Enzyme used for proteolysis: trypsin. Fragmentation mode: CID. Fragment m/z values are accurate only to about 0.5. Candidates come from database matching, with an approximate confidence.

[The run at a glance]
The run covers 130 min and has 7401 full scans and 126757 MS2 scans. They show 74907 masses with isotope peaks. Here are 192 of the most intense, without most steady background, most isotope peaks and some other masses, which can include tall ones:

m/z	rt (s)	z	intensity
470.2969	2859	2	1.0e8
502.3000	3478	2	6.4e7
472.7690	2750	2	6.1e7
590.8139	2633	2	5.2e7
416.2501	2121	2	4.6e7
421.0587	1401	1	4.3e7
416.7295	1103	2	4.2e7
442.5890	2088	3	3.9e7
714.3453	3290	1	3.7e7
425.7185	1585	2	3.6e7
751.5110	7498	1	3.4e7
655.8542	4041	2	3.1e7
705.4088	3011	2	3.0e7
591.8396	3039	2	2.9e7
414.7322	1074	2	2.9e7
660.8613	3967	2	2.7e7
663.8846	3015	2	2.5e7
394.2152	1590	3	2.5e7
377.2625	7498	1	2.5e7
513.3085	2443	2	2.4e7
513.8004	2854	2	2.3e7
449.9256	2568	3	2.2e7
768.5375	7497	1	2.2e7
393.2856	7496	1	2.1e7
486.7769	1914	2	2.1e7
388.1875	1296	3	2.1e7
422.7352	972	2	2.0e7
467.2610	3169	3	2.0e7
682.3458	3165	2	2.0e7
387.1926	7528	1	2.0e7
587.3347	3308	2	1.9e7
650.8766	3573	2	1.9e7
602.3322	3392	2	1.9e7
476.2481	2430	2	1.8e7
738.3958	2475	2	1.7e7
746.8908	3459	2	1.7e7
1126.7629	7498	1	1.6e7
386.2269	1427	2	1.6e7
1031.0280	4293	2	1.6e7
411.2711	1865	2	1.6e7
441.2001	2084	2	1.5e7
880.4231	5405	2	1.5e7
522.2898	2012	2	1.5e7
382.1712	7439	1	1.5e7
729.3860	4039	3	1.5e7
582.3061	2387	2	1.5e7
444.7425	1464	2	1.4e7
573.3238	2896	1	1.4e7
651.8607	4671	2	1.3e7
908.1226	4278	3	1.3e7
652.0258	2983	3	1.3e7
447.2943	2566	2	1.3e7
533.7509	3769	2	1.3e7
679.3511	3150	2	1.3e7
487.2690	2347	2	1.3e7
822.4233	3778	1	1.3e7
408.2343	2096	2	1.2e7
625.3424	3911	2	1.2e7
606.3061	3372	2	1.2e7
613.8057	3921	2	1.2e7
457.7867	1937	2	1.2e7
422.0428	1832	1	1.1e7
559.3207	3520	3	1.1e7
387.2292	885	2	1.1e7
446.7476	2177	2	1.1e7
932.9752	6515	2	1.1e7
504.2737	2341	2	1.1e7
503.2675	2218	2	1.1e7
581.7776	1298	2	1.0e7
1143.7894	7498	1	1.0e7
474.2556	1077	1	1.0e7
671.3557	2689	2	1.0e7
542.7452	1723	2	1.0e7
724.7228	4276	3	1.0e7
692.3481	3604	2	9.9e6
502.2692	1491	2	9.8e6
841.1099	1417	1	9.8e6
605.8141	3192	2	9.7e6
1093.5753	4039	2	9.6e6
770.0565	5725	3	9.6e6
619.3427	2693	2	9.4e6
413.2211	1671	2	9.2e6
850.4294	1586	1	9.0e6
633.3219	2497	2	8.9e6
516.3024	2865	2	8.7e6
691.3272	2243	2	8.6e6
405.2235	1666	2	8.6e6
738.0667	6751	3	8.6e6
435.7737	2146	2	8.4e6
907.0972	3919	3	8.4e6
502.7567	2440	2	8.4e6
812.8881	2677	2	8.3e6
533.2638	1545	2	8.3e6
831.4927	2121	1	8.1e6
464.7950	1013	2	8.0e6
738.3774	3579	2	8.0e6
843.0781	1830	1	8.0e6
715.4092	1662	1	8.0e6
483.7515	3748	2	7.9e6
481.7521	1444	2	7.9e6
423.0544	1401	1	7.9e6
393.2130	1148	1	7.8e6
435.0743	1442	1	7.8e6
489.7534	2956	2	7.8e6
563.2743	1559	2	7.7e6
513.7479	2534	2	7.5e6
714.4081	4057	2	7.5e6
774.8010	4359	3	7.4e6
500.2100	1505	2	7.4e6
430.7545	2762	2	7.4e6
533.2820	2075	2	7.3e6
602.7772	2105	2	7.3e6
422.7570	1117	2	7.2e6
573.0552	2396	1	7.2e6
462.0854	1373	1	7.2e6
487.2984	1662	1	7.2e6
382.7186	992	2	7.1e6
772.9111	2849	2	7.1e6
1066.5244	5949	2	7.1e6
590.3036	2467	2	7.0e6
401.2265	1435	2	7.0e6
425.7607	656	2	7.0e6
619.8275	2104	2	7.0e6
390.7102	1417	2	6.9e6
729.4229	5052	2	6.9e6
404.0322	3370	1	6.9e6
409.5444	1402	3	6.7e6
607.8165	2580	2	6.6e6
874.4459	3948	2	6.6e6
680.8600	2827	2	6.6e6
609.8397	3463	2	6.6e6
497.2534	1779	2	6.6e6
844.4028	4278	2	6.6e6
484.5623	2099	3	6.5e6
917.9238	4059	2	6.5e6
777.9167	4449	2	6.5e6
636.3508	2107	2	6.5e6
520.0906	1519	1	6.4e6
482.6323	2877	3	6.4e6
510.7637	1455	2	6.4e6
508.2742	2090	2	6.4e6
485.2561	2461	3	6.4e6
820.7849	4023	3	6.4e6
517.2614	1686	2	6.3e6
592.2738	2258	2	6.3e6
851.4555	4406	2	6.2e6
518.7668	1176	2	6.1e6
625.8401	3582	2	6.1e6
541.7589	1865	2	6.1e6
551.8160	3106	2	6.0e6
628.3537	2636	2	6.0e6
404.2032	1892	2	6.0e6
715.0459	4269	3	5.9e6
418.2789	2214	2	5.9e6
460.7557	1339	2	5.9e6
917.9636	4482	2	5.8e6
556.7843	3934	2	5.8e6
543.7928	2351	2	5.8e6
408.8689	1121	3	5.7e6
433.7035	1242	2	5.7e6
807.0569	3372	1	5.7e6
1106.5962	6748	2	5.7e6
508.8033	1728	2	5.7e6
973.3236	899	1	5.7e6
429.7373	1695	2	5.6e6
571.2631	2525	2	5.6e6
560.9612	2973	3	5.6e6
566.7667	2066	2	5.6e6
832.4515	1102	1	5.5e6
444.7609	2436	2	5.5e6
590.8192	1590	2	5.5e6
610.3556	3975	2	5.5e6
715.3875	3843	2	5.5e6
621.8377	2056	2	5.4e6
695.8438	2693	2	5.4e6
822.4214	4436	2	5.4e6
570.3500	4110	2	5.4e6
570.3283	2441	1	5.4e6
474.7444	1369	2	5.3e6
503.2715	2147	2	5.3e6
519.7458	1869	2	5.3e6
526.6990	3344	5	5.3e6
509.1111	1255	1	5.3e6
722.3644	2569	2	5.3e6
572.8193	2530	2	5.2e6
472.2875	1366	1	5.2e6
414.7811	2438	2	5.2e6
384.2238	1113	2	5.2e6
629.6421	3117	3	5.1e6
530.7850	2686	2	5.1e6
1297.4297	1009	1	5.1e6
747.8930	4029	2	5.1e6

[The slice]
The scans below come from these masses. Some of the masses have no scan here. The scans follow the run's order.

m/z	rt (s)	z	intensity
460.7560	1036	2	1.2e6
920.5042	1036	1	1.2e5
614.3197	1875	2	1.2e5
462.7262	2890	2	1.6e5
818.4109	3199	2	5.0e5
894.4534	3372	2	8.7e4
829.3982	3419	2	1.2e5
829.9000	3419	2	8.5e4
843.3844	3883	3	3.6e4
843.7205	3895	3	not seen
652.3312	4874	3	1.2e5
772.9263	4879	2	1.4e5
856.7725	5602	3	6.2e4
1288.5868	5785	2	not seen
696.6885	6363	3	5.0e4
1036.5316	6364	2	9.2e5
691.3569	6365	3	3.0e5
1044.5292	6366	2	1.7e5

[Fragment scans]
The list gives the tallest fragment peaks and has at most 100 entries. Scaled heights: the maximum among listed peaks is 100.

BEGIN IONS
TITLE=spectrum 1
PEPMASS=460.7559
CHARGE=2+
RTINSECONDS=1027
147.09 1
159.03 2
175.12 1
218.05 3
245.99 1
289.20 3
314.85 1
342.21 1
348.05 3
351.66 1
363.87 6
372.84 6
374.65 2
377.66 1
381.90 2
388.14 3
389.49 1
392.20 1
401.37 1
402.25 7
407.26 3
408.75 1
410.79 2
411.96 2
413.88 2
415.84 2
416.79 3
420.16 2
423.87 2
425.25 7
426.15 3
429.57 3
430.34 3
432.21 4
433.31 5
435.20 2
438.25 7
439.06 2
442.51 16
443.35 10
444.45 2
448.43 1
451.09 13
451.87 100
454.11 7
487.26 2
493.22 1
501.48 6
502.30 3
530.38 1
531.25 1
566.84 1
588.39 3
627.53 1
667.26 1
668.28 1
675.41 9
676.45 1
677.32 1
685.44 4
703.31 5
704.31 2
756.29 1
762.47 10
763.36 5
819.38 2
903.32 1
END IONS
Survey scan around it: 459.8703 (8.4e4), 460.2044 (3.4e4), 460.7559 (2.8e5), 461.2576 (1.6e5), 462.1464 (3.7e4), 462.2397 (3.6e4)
Putative peptide: TGSSSVAIAK, 99%
Peaks accounted for:
159.03  b2
451.87  precursor-H2O++
501.48  y5
588.39  y6
675.41  y7
676.45  y7 13C
685.44  b8-H2O
703.31  b8
704.31  b8 13C
762.47  y8
763.36  y8 13C
819.38  y9

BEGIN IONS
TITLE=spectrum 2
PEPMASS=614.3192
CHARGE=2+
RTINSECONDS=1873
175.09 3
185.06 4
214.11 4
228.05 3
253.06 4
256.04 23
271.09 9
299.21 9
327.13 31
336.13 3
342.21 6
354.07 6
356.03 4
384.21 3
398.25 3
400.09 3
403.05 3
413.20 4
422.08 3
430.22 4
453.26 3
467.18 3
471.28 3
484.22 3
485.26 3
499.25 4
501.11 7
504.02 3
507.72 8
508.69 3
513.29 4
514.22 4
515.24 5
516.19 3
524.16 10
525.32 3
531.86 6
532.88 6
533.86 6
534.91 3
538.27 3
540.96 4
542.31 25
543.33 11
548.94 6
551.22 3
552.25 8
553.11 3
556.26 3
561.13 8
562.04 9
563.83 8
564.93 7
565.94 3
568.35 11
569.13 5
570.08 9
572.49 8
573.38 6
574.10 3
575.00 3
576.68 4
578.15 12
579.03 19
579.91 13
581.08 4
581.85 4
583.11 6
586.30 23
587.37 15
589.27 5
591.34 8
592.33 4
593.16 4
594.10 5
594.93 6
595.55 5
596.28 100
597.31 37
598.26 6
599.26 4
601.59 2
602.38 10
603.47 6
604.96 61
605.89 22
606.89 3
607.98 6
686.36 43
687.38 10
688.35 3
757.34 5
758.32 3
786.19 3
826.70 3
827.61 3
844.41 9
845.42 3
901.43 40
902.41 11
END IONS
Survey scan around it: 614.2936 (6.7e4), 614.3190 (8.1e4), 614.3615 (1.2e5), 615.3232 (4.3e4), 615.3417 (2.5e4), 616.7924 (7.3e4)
Putative peptide: AAAIGSAPDAEVR, 99%
Peaks accounted for:
175.09  y1
214.11  b3
299.21  a4
327.13  b4
384.21  b5
453.26  b6-H2O
471.28  b6
542.31  b7
543.33  b7 13C
579.03  y12++
589.27  y5
604.96  precursor-H2O++
686.36  y6
687.38  y6 13C
757.34  y7
758.32  y7 13C
844.41  y8
845.42  y8 13C
901.43  y9
902.41  y9 13C

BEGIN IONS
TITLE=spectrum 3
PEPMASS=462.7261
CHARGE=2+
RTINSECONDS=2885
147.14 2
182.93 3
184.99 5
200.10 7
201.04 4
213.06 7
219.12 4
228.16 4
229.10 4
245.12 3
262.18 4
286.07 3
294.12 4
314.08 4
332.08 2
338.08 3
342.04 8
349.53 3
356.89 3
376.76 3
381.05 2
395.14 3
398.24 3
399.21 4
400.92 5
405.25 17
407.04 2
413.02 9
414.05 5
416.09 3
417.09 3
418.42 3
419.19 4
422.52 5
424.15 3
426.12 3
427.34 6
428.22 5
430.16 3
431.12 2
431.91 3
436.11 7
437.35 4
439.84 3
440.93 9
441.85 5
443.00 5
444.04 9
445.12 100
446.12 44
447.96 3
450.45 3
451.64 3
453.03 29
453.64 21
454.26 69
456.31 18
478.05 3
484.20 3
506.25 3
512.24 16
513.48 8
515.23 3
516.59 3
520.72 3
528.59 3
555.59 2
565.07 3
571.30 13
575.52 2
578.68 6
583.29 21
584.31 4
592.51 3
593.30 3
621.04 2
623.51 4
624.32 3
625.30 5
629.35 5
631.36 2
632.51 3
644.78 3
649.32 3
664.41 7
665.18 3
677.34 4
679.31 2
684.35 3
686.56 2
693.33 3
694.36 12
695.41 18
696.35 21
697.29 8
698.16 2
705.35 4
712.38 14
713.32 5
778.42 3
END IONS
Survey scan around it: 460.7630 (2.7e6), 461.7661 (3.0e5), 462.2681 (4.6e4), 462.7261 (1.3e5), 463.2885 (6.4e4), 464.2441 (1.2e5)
Putative peptide: DPEAAFFK, 95%
Peaks accounted for:
147.14  y1
213.06  b2
294.12  y2
314.08  a3
342.04  b3
395.14  b4-H2O
405.25  y7++
413.02  b4
453.64  precursor-H2O++
484.20  b5
512.24  y4
583.29  y5
584.31  y5 13C
694.36  y6-H2O
712.38  y6
713.32  y6 13C

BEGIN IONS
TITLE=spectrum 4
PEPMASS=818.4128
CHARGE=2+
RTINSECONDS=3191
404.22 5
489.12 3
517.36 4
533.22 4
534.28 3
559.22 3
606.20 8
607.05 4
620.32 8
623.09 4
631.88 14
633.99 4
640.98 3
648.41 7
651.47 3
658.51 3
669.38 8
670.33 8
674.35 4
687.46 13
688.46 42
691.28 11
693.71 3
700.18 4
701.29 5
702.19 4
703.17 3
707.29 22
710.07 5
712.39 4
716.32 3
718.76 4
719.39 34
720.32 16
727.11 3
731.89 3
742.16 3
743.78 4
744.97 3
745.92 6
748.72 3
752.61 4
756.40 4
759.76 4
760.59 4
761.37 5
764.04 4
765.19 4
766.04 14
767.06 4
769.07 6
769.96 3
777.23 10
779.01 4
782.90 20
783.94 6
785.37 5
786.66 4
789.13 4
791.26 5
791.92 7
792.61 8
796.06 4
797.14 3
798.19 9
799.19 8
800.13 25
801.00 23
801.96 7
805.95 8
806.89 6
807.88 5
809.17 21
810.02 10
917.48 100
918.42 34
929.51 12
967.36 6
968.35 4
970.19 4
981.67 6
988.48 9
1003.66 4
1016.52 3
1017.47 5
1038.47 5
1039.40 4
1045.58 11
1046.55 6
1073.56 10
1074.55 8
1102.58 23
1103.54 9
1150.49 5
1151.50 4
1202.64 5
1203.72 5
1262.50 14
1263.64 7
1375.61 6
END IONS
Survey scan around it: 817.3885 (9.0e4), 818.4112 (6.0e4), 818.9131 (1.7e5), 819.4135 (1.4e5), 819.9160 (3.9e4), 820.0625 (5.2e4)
Putative peptide: FILC[+57.0215]GGAPLSSETQR, 99%
Peaks accounted for:
404.22  y3
533.22  y4
631.88  y12++
648.41  b6
688.46  y13++
701.29  b7-H2O
707.29  y6
719.39  b7
720.32  b7 13C
917.48  y8
918.42  y8 13C
929.51  b9
988.48  y9
1016.52  b10
1045.58  y10
1046.55  y10 13C
1102.58  y11
1262.50  y12
1263.64  y12 13C
1375.61  y13

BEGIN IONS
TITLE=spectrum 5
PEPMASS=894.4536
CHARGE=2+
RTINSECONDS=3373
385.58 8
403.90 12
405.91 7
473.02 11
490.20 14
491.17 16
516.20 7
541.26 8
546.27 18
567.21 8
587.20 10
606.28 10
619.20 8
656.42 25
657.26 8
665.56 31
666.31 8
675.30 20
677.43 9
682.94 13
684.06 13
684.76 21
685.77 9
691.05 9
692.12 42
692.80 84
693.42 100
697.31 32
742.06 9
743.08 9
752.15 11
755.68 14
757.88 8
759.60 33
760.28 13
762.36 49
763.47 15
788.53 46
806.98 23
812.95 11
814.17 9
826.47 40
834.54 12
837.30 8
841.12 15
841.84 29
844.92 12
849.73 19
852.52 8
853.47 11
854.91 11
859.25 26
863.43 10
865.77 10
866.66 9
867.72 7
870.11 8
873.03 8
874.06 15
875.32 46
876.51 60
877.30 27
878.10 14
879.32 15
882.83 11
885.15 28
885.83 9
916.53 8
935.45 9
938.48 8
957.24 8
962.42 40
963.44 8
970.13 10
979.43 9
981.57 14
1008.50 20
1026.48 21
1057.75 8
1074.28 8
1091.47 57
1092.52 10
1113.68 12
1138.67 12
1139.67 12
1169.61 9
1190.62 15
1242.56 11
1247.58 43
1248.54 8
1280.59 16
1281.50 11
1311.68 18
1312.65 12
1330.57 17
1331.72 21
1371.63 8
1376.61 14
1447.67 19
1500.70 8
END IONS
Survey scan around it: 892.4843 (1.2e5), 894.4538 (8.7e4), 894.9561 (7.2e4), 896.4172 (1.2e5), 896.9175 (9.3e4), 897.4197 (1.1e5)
Putative peptide: VIQAEGVESLSEEELR, 99%
Peaks accounted for:
541.26  b5
546.27  y4
675.30  y5
697.31  b7
762.36  y6
763.47  y6 13C
788.53  y14++
826.47  b8
844.92  y15++
875.32  y7
962.42  y8
963.44  y8 13C
1008.50  b10-H2O
1026.48  b10
1091.47  y9
1092.52  y9 13C
1113.68  b11
1190.62  y10
1242.56  b12
1247.58  y11
1248.54  y11 13C
1371.63  b13
1376.61  y12
1447.67  y13
1500.70  b14

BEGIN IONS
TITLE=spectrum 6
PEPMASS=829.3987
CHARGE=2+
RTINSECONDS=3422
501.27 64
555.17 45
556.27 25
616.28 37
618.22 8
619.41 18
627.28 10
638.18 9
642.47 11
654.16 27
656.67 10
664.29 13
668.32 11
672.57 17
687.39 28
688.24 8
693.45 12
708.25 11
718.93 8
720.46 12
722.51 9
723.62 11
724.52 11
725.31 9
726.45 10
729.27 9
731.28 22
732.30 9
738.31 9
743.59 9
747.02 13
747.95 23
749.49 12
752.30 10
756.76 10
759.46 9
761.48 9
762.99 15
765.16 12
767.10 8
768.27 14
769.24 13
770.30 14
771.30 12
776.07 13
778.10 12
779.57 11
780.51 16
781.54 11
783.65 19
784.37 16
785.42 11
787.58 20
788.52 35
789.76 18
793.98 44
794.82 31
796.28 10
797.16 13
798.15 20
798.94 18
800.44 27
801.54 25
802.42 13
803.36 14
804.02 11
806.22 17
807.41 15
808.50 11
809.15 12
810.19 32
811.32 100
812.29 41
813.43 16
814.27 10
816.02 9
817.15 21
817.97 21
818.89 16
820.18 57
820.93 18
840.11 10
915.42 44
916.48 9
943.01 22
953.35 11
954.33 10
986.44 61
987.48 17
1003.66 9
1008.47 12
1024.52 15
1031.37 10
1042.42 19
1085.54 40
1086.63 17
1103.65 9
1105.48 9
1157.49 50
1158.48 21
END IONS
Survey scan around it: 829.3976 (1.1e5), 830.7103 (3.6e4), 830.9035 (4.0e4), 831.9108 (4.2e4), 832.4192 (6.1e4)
Putative peptide: EESNLVADLADPEQK, 99%
Peaks accounted for:
501.27  y4
555.17  b5-H2O
616.28  y5
687.39  y6
688.24  y6 13C
800.44  y7
820.18  precursor-H2O++
915.42  y8
916.48  y8 13C
986.44  y9
987.48  y9 13C
1024.52  b10-H2O
1042.42  b10
1085.54  y10
1086.63  y10 13C
1157.49  b11
1158.48  b11 13C

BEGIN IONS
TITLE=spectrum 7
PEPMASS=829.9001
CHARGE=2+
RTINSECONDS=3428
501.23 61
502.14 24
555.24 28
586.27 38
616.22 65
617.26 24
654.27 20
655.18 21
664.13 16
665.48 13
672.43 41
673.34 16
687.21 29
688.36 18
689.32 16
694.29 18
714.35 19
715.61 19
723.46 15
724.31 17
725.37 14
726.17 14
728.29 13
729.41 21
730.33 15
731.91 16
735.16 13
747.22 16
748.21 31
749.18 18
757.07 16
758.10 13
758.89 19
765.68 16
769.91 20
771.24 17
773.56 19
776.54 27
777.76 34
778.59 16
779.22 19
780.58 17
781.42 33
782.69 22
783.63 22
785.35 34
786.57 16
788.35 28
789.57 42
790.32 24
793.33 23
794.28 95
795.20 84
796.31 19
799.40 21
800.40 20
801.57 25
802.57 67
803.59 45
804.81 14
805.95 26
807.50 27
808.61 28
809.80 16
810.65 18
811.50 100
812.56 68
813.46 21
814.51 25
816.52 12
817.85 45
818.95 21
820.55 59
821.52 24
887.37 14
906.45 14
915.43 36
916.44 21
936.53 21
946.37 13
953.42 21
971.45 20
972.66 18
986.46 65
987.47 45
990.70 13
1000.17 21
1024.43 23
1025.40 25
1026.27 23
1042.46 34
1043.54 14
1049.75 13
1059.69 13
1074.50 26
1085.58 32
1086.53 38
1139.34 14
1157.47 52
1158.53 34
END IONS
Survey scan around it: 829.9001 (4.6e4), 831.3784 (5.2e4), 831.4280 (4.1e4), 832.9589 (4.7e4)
Putative peptide: EESNLVADLADPEQK selected as M+1, 99%
Peaks accounted for:
501.23  y4
502.14  y4 13C
555.24  b5-H2O
616.22  y5
617.26  y5 13C
654.27  b6-H2O
655.18  b6-NH3
672.43  b6
673.34  b6 13C
687.21  y6
800.40  y7
820.55  precursor-H2O++
915.43  y8
916.44  y8 13C
953.42  b9-H2O
971.45  b9
986.46  y9
987.47  y9 13C
1024.43  b10-H2O
1042.46  b10
1043.54  b10 13C
1085.58  y10
1157.47  b11
1158.53  b11 13C

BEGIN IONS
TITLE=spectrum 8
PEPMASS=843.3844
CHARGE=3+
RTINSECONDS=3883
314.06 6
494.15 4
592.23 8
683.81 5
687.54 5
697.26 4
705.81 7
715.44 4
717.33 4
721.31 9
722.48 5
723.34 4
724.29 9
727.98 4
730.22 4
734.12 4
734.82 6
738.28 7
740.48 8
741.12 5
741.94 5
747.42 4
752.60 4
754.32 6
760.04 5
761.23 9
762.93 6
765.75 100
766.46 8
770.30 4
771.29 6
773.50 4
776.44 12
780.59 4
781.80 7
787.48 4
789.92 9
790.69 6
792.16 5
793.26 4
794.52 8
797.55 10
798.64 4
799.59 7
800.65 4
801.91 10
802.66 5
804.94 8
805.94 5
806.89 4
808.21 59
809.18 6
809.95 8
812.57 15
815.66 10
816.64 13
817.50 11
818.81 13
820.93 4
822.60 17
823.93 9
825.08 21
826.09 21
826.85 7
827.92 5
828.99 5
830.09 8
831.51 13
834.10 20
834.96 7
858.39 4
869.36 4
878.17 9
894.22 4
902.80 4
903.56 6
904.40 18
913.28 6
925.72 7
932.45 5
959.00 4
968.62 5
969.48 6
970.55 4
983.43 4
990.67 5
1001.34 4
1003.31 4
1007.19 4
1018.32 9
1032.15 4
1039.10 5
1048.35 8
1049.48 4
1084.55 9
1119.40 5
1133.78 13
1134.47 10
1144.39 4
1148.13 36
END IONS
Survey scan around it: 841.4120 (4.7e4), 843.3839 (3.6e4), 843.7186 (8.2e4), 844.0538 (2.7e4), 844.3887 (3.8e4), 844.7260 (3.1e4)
Putative peptide: SGFAMTEPQVASSDATNIEC[+57.0215]AVSR, 90%
Peaks accounted for:
494.15  b5
592.23  y5
721.31  y6
722.48  y6 13C
724.29  b7
904.40  b18++
1018.32  y19++
1084.55  b21++
1134.47  b22++

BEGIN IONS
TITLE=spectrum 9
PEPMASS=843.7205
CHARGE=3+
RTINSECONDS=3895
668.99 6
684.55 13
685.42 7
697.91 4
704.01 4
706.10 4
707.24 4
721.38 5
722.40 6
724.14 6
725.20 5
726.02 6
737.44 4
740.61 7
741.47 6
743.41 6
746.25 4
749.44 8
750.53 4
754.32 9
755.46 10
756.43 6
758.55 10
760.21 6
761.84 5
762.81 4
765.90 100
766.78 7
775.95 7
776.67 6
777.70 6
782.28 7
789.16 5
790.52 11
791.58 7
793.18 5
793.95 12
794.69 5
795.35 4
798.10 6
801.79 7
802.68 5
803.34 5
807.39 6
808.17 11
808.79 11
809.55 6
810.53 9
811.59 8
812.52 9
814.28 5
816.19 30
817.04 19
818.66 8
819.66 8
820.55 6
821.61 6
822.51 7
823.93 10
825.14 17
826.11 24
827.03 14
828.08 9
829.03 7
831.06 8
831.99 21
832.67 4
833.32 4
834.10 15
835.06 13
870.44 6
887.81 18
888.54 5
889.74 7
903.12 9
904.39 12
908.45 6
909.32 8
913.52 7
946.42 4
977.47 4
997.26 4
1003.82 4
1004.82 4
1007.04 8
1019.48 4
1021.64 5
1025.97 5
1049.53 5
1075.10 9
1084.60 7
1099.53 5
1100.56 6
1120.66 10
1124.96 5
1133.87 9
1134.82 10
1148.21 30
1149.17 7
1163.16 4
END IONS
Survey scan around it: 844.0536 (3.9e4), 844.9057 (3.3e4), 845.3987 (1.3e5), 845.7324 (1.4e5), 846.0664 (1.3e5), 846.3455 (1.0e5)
Putative peptide: SGFAMTEPQVASSDATNIEC[+57.0215]AVSR selected as M+1, 30%
Peaks accounted for:
721.38  y6
790.52  y15++
903.12  y17++
904.39  b18++
1049.53  y9
1120.66  y10

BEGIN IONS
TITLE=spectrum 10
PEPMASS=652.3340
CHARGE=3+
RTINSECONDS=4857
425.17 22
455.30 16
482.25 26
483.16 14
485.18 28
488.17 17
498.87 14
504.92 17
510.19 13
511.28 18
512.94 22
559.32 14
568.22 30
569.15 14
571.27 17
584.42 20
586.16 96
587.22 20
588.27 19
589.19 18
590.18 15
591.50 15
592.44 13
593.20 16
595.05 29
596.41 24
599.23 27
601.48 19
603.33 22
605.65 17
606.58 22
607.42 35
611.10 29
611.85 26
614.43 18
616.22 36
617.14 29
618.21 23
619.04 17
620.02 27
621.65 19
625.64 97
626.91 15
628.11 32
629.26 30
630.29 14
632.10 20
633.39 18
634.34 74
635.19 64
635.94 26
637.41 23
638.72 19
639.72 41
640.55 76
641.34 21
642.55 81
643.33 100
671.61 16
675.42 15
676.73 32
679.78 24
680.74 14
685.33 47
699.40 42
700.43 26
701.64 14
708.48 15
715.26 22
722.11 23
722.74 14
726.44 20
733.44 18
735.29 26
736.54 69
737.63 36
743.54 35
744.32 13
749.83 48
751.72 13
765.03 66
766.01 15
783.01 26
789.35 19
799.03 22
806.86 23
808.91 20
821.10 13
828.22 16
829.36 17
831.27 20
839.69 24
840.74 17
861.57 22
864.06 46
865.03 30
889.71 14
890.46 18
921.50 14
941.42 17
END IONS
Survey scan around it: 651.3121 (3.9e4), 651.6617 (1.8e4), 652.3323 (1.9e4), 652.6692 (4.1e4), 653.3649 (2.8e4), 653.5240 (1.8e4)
Putative peptide: FKNPPDWQEILTYFR selected as M+1, 98%
Peaks accounted for:
485.18  y3
584.42  b5
586.16  y4
587.22  y4 13C
628.11  y9++ or b10++
699.40  y5 or b6
783.01  y12++
890.46  b14++
941.42  y7

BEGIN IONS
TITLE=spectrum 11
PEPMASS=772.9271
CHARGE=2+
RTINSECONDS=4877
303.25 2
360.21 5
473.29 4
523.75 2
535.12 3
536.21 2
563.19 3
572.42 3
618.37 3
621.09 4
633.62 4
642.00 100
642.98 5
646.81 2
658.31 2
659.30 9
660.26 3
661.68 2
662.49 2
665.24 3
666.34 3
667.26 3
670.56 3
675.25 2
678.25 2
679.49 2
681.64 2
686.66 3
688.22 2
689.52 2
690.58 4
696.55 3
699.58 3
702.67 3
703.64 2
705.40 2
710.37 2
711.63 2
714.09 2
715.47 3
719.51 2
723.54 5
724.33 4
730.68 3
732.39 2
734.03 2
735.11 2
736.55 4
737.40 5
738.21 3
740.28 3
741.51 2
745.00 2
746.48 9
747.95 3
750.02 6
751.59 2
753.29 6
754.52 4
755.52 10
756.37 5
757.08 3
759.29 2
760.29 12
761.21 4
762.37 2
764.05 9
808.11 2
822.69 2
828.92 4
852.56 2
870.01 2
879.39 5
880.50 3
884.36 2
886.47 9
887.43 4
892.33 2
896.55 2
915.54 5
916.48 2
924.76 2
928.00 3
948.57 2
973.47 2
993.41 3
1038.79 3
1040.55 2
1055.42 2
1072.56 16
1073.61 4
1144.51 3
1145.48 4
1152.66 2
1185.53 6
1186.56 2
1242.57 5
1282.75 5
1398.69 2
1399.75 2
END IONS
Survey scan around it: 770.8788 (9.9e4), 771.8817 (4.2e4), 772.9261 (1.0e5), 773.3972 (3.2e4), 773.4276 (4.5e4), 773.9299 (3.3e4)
Putative peptide: FDPLWNSLVLGGVK, 99%
Peaks accounted for:
303.25  y3
572.42  y6
642.00  y12++
659.30  b5
660.26  b5 13C
755.52  y8-NH3 or b6-H2O
764.05  precursor-H2O++
886.47  y9
887.43  y9 13C
973.47  b8
1072.56  y10 or b9
1242.57  b11
1282.75  y12
1398.69  b13

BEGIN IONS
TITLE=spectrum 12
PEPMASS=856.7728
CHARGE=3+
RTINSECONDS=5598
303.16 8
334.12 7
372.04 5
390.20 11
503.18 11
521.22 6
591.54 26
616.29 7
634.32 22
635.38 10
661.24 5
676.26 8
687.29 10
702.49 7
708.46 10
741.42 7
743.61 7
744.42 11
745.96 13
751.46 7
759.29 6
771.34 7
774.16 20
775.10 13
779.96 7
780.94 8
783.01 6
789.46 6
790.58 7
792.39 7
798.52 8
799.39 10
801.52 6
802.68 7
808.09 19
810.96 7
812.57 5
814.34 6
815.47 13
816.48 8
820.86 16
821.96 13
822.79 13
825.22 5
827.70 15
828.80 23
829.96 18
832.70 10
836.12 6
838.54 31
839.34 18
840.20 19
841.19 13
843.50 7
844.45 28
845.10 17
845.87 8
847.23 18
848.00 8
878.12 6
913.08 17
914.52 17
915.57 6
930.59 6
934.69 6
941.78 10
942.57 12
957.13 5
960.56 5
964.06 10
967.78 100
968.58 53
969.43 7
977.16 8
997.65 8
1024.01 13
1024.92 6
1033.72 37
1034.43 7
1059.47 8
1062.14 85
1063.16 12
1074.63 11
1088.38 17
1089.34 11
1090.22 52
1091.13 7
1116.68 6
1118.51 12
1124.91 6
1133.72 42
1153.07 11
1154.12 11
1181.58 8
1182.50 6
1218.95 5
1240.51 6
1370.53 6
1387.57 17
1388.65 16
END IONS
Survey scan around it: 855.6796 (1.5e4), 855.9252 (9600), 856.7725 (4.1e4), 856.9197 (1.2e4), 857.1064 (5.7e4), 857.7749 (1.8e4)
Putative peptide: GYANQANNMYLFPGIGLGALLSGAR, 90%
Peaks accounted for:
303.16  y3
390.20  y4
503.18  y5
591.54  y13++
616.29  y6
687.29  y7
744.42  y8
771.34  b14++
913.08  b17++
914.52  y10
915.57  y10 13C
941.78  b18++
967.78  b19-H2O++
977.16  b19++
1033.72  b20++
1090.22  b21++
1133.72  b22++
1153.07  b23-H2O++
1181.58  y13
1182.50  y13 13C
1240.51  b11
1387.57  b12
1388.65  b12 13C

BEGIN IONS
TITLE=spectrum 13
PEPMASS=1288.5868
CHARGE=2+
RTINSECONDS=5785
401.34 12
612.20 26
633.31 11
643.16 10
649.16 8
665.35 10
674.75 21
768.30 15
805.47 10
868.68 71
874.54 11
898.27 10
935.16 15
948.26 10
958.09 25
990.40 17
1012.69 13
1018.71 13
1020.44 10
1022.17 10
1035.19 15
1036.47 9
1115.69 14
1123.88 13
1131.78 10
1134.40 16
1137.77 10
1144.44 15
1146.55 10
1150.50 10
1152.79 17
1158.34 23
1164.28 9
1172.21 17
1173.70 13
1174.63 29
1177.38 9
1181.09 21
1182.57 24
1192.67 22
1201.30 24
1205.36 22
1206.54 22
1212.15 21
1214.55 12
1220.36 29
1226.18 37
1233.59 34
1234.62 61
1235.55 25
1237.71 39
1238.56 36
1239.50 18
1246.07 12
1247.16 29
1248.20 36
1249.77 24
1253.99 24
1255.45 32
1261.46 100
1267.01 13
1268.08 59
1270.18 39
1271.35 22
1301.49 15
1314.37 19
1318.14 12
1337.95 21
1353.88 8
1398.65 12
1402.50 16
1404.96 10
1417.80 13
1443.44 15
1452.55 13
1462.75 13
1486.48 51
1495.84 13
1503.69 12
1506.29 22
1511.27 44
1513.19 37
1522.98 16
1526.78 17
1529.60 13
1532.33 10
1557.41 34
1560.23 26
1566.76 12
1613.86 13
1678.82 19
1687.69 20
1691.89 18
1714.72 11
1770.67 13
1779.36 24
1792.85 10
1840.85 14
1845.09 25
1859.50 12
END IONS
Putative peptide: none found

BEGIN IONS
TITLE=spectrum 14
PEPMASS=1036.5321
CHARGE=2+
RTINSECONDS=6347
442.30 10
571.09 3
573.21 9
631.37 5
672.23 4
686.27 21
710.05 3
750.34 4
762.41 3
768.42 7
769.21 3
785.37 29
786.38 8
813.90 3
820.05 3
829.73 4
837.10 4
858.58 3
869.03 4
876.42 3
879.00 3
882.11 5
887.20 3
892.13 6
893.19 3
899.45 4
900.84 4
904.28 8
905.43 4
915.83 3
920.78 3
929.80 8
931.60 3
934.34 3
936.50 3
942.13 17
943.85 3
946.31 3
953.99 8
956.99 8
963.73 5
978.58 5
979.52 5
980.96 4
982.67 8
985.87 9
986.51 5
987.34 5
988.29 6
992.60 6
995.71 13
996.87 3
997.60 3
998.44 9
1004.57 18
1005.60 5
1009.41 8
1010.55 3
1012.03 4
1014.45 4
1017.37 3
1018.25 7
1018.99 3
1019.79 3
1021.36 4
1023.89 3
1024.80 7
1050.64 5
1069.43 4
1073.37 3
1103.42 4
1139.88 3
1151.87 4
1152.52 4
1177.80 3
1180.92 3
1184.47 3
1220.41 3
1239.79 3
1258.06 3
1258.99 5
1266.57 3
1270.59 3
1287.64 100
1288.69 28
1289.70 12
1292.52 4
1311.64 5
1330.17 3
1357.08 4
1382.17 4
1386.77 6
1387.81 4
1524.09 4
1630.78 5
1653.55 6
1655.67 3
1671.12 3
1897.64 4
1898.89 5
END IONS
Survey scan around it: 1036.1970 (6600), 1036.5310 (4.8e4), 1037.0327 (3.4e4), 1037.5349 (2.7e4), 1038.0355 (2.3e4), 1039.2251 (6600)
Putative peptide: [+42.0106]-ATNIEDVPSVELMTELLR, 99%
Peaks accounted for:
442.30  b4
631.37  y5
686.27  b6
762.41  y6
768.42  b7-NH3
785.37  b7
786.38  b7 13C
986.51  y8-H2O
1004.57  y8
1005.60  y8 13C
1287.64  y11
1288.69  y11 13C
1386.77  y12
1387.81  y12 13C
1630.78  y14

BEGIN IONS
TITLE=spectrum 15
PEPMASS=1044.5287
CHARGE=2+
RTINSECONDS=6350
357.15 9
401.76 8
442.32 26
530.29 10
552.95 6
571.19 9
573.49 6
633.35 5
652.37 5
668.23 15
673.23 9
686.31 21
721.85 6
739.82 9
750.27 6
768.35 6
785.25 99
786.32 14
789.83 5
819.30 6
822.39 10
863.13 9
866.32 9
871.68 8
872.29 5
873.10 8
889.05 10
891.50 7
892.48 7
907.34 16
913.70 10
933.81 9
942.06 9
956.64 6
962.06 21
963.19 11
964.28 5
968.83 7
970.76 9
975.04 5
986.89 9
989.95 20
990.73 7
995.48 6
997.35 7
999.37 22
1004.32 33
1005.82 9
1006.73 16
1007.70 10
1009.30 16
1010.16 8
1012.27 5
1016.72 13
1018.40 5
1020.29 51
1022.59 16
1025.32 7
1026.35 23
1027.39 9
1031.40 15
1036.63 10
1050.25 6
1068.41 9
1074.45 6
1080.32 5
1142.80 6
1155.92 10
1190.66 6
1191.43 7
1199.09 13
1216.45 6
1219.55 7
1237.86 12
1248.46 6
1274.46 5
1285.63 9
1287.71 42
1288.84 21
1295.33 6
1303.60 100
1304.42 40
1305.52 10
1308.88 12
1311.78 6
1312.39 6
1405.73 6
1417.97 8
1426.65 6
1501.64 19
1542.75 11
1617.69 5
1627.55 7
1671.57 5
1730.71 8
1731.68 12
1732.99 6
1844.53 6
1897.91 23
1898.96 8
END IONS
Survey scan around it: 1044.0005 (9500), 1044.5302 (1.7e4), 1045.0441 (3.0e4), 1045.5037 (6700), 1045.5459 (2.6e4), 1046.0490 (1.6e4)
Compared with scan 14, this peptide measures about 15.99 Da heavier. The peaks in common include scan 14's b4, b6 and b7. Shifted by that mass: scan 14's y8 to 1020.29, y11 to 1303.60.
Putative peptide: [+42.0106]-ATNIEDVPSVELM[+15.9949]TELLR, 90%
Peaks accounted for:
442.32  b4
530.29  y4
571.19  b5
652.37  y11++
668.23  b6-H2O
686.31  b6
768.35  b7-NH3
785.25  b7
786.32  b7 13C
891.50  y7
1020.29  y8
1068.41  b10
1285.63  y11-H2O
1303.60  y11
1304.42  y11 13C

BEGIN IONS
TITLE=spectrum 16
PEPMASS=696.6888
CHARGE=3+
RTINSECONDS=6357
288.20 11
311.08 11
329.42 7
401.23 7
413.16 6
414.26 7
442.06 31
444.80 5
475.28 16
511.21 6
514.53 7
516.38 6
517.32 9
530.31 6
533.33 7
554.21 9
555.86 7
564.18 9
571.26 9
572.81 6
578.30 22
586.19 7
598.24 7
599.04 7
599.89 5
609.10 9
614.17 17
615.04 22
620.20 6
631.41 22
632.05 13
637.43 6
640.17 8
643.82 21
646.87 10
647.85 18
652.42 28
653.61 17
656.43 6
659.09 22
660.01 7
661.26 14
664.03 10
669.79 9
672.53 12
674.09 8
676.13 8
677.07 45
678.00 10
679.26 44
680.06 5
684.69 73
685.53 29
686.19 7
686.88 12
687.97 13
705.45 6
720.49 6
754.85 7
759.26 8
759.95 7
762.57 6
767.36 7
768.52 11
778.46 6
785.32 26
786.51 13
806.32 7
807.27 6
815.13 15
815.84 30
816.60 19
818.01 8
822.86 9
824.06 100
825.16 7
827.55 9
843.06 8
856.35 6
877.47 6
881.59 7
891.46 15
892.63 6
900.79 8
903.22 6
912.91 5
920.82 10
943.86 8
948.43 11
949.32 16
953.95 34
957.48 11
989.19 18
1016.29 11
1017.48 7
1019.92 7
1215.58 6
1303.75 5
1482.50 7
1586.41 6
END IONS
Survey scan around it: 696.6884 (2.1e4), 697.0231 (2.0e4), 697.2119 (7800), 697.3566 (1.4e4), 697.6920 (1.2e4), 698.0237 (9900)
Same neutral mass as scan 15, in a different charge state and at about the same time. Shared peaks include that scan's b4, b5, b6, b7, y4, y7, y11 and y11++.
Putative peptide: [+42.0106]-ATNIEDVPSVELM[+15.9949]TELLR, 99%
Peaks accounted for:
288.20  y2
311.08  b3-H2O
401.23  y3
442.06  b4
530.31  y4
554.21  b5-NH3
571.26  b5
631.41  y5
646.87  b12-H2O++
652.42  y11++
686.19  b6
767.36  b7-H2O
778.46  y6
785.32  b7
786.51  b7 13C
815.13  y14-H2O++
824.06  y14++
891.46  y7
892.63  y7 13C
948.43  b17-H2O++
957.48  b17++
1303.75  y11

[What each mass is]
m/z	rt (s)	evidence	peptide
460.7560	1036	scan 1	TGSSSVAIAK
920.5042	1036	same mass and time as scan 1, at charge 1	TGSSSVAIAK
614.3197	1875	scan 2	AAAIGSAPDAEVR
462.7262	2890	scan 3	DPEAAFFK
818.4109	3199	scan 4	FILC[+57.0215]GGAPLSSETQR
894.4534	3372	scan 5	VIQAEGVESLSEEELR
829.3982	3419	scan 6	EESNLVADLADPEQK
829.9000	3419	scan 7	EESNLVADLADPEQK selected as M+1
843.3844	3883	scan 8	SGFAMTEPQVASSDATNIEC[+57.0215]AVSR
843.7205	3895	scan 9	SGFAMTEPQVASSDATNIEC[+57.0215]AVSR selected as M+1 (only a guess)
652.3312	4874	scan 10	FKNPPDWQEILTYFR selected as M+1
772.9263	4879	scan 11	FDPLWNSLVLGGVK
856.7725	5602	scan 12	GYANQANNMYLFPGIGLGALLSGAR
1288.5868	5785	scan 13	unknown
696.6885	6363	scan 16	[+42.0106]-ATNIEDVPSVELM[+15.9949]TELLR
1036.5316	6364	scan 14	[+42.0106]-ATNIEDVPSVELMTELLR
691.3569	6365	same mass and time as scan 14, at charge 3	[+42.0106]-ATNIEDVPSVELMTELLR
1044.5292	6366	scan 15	[+42.0106]-ATNIEDVPSVELM[+15.9949]TELLR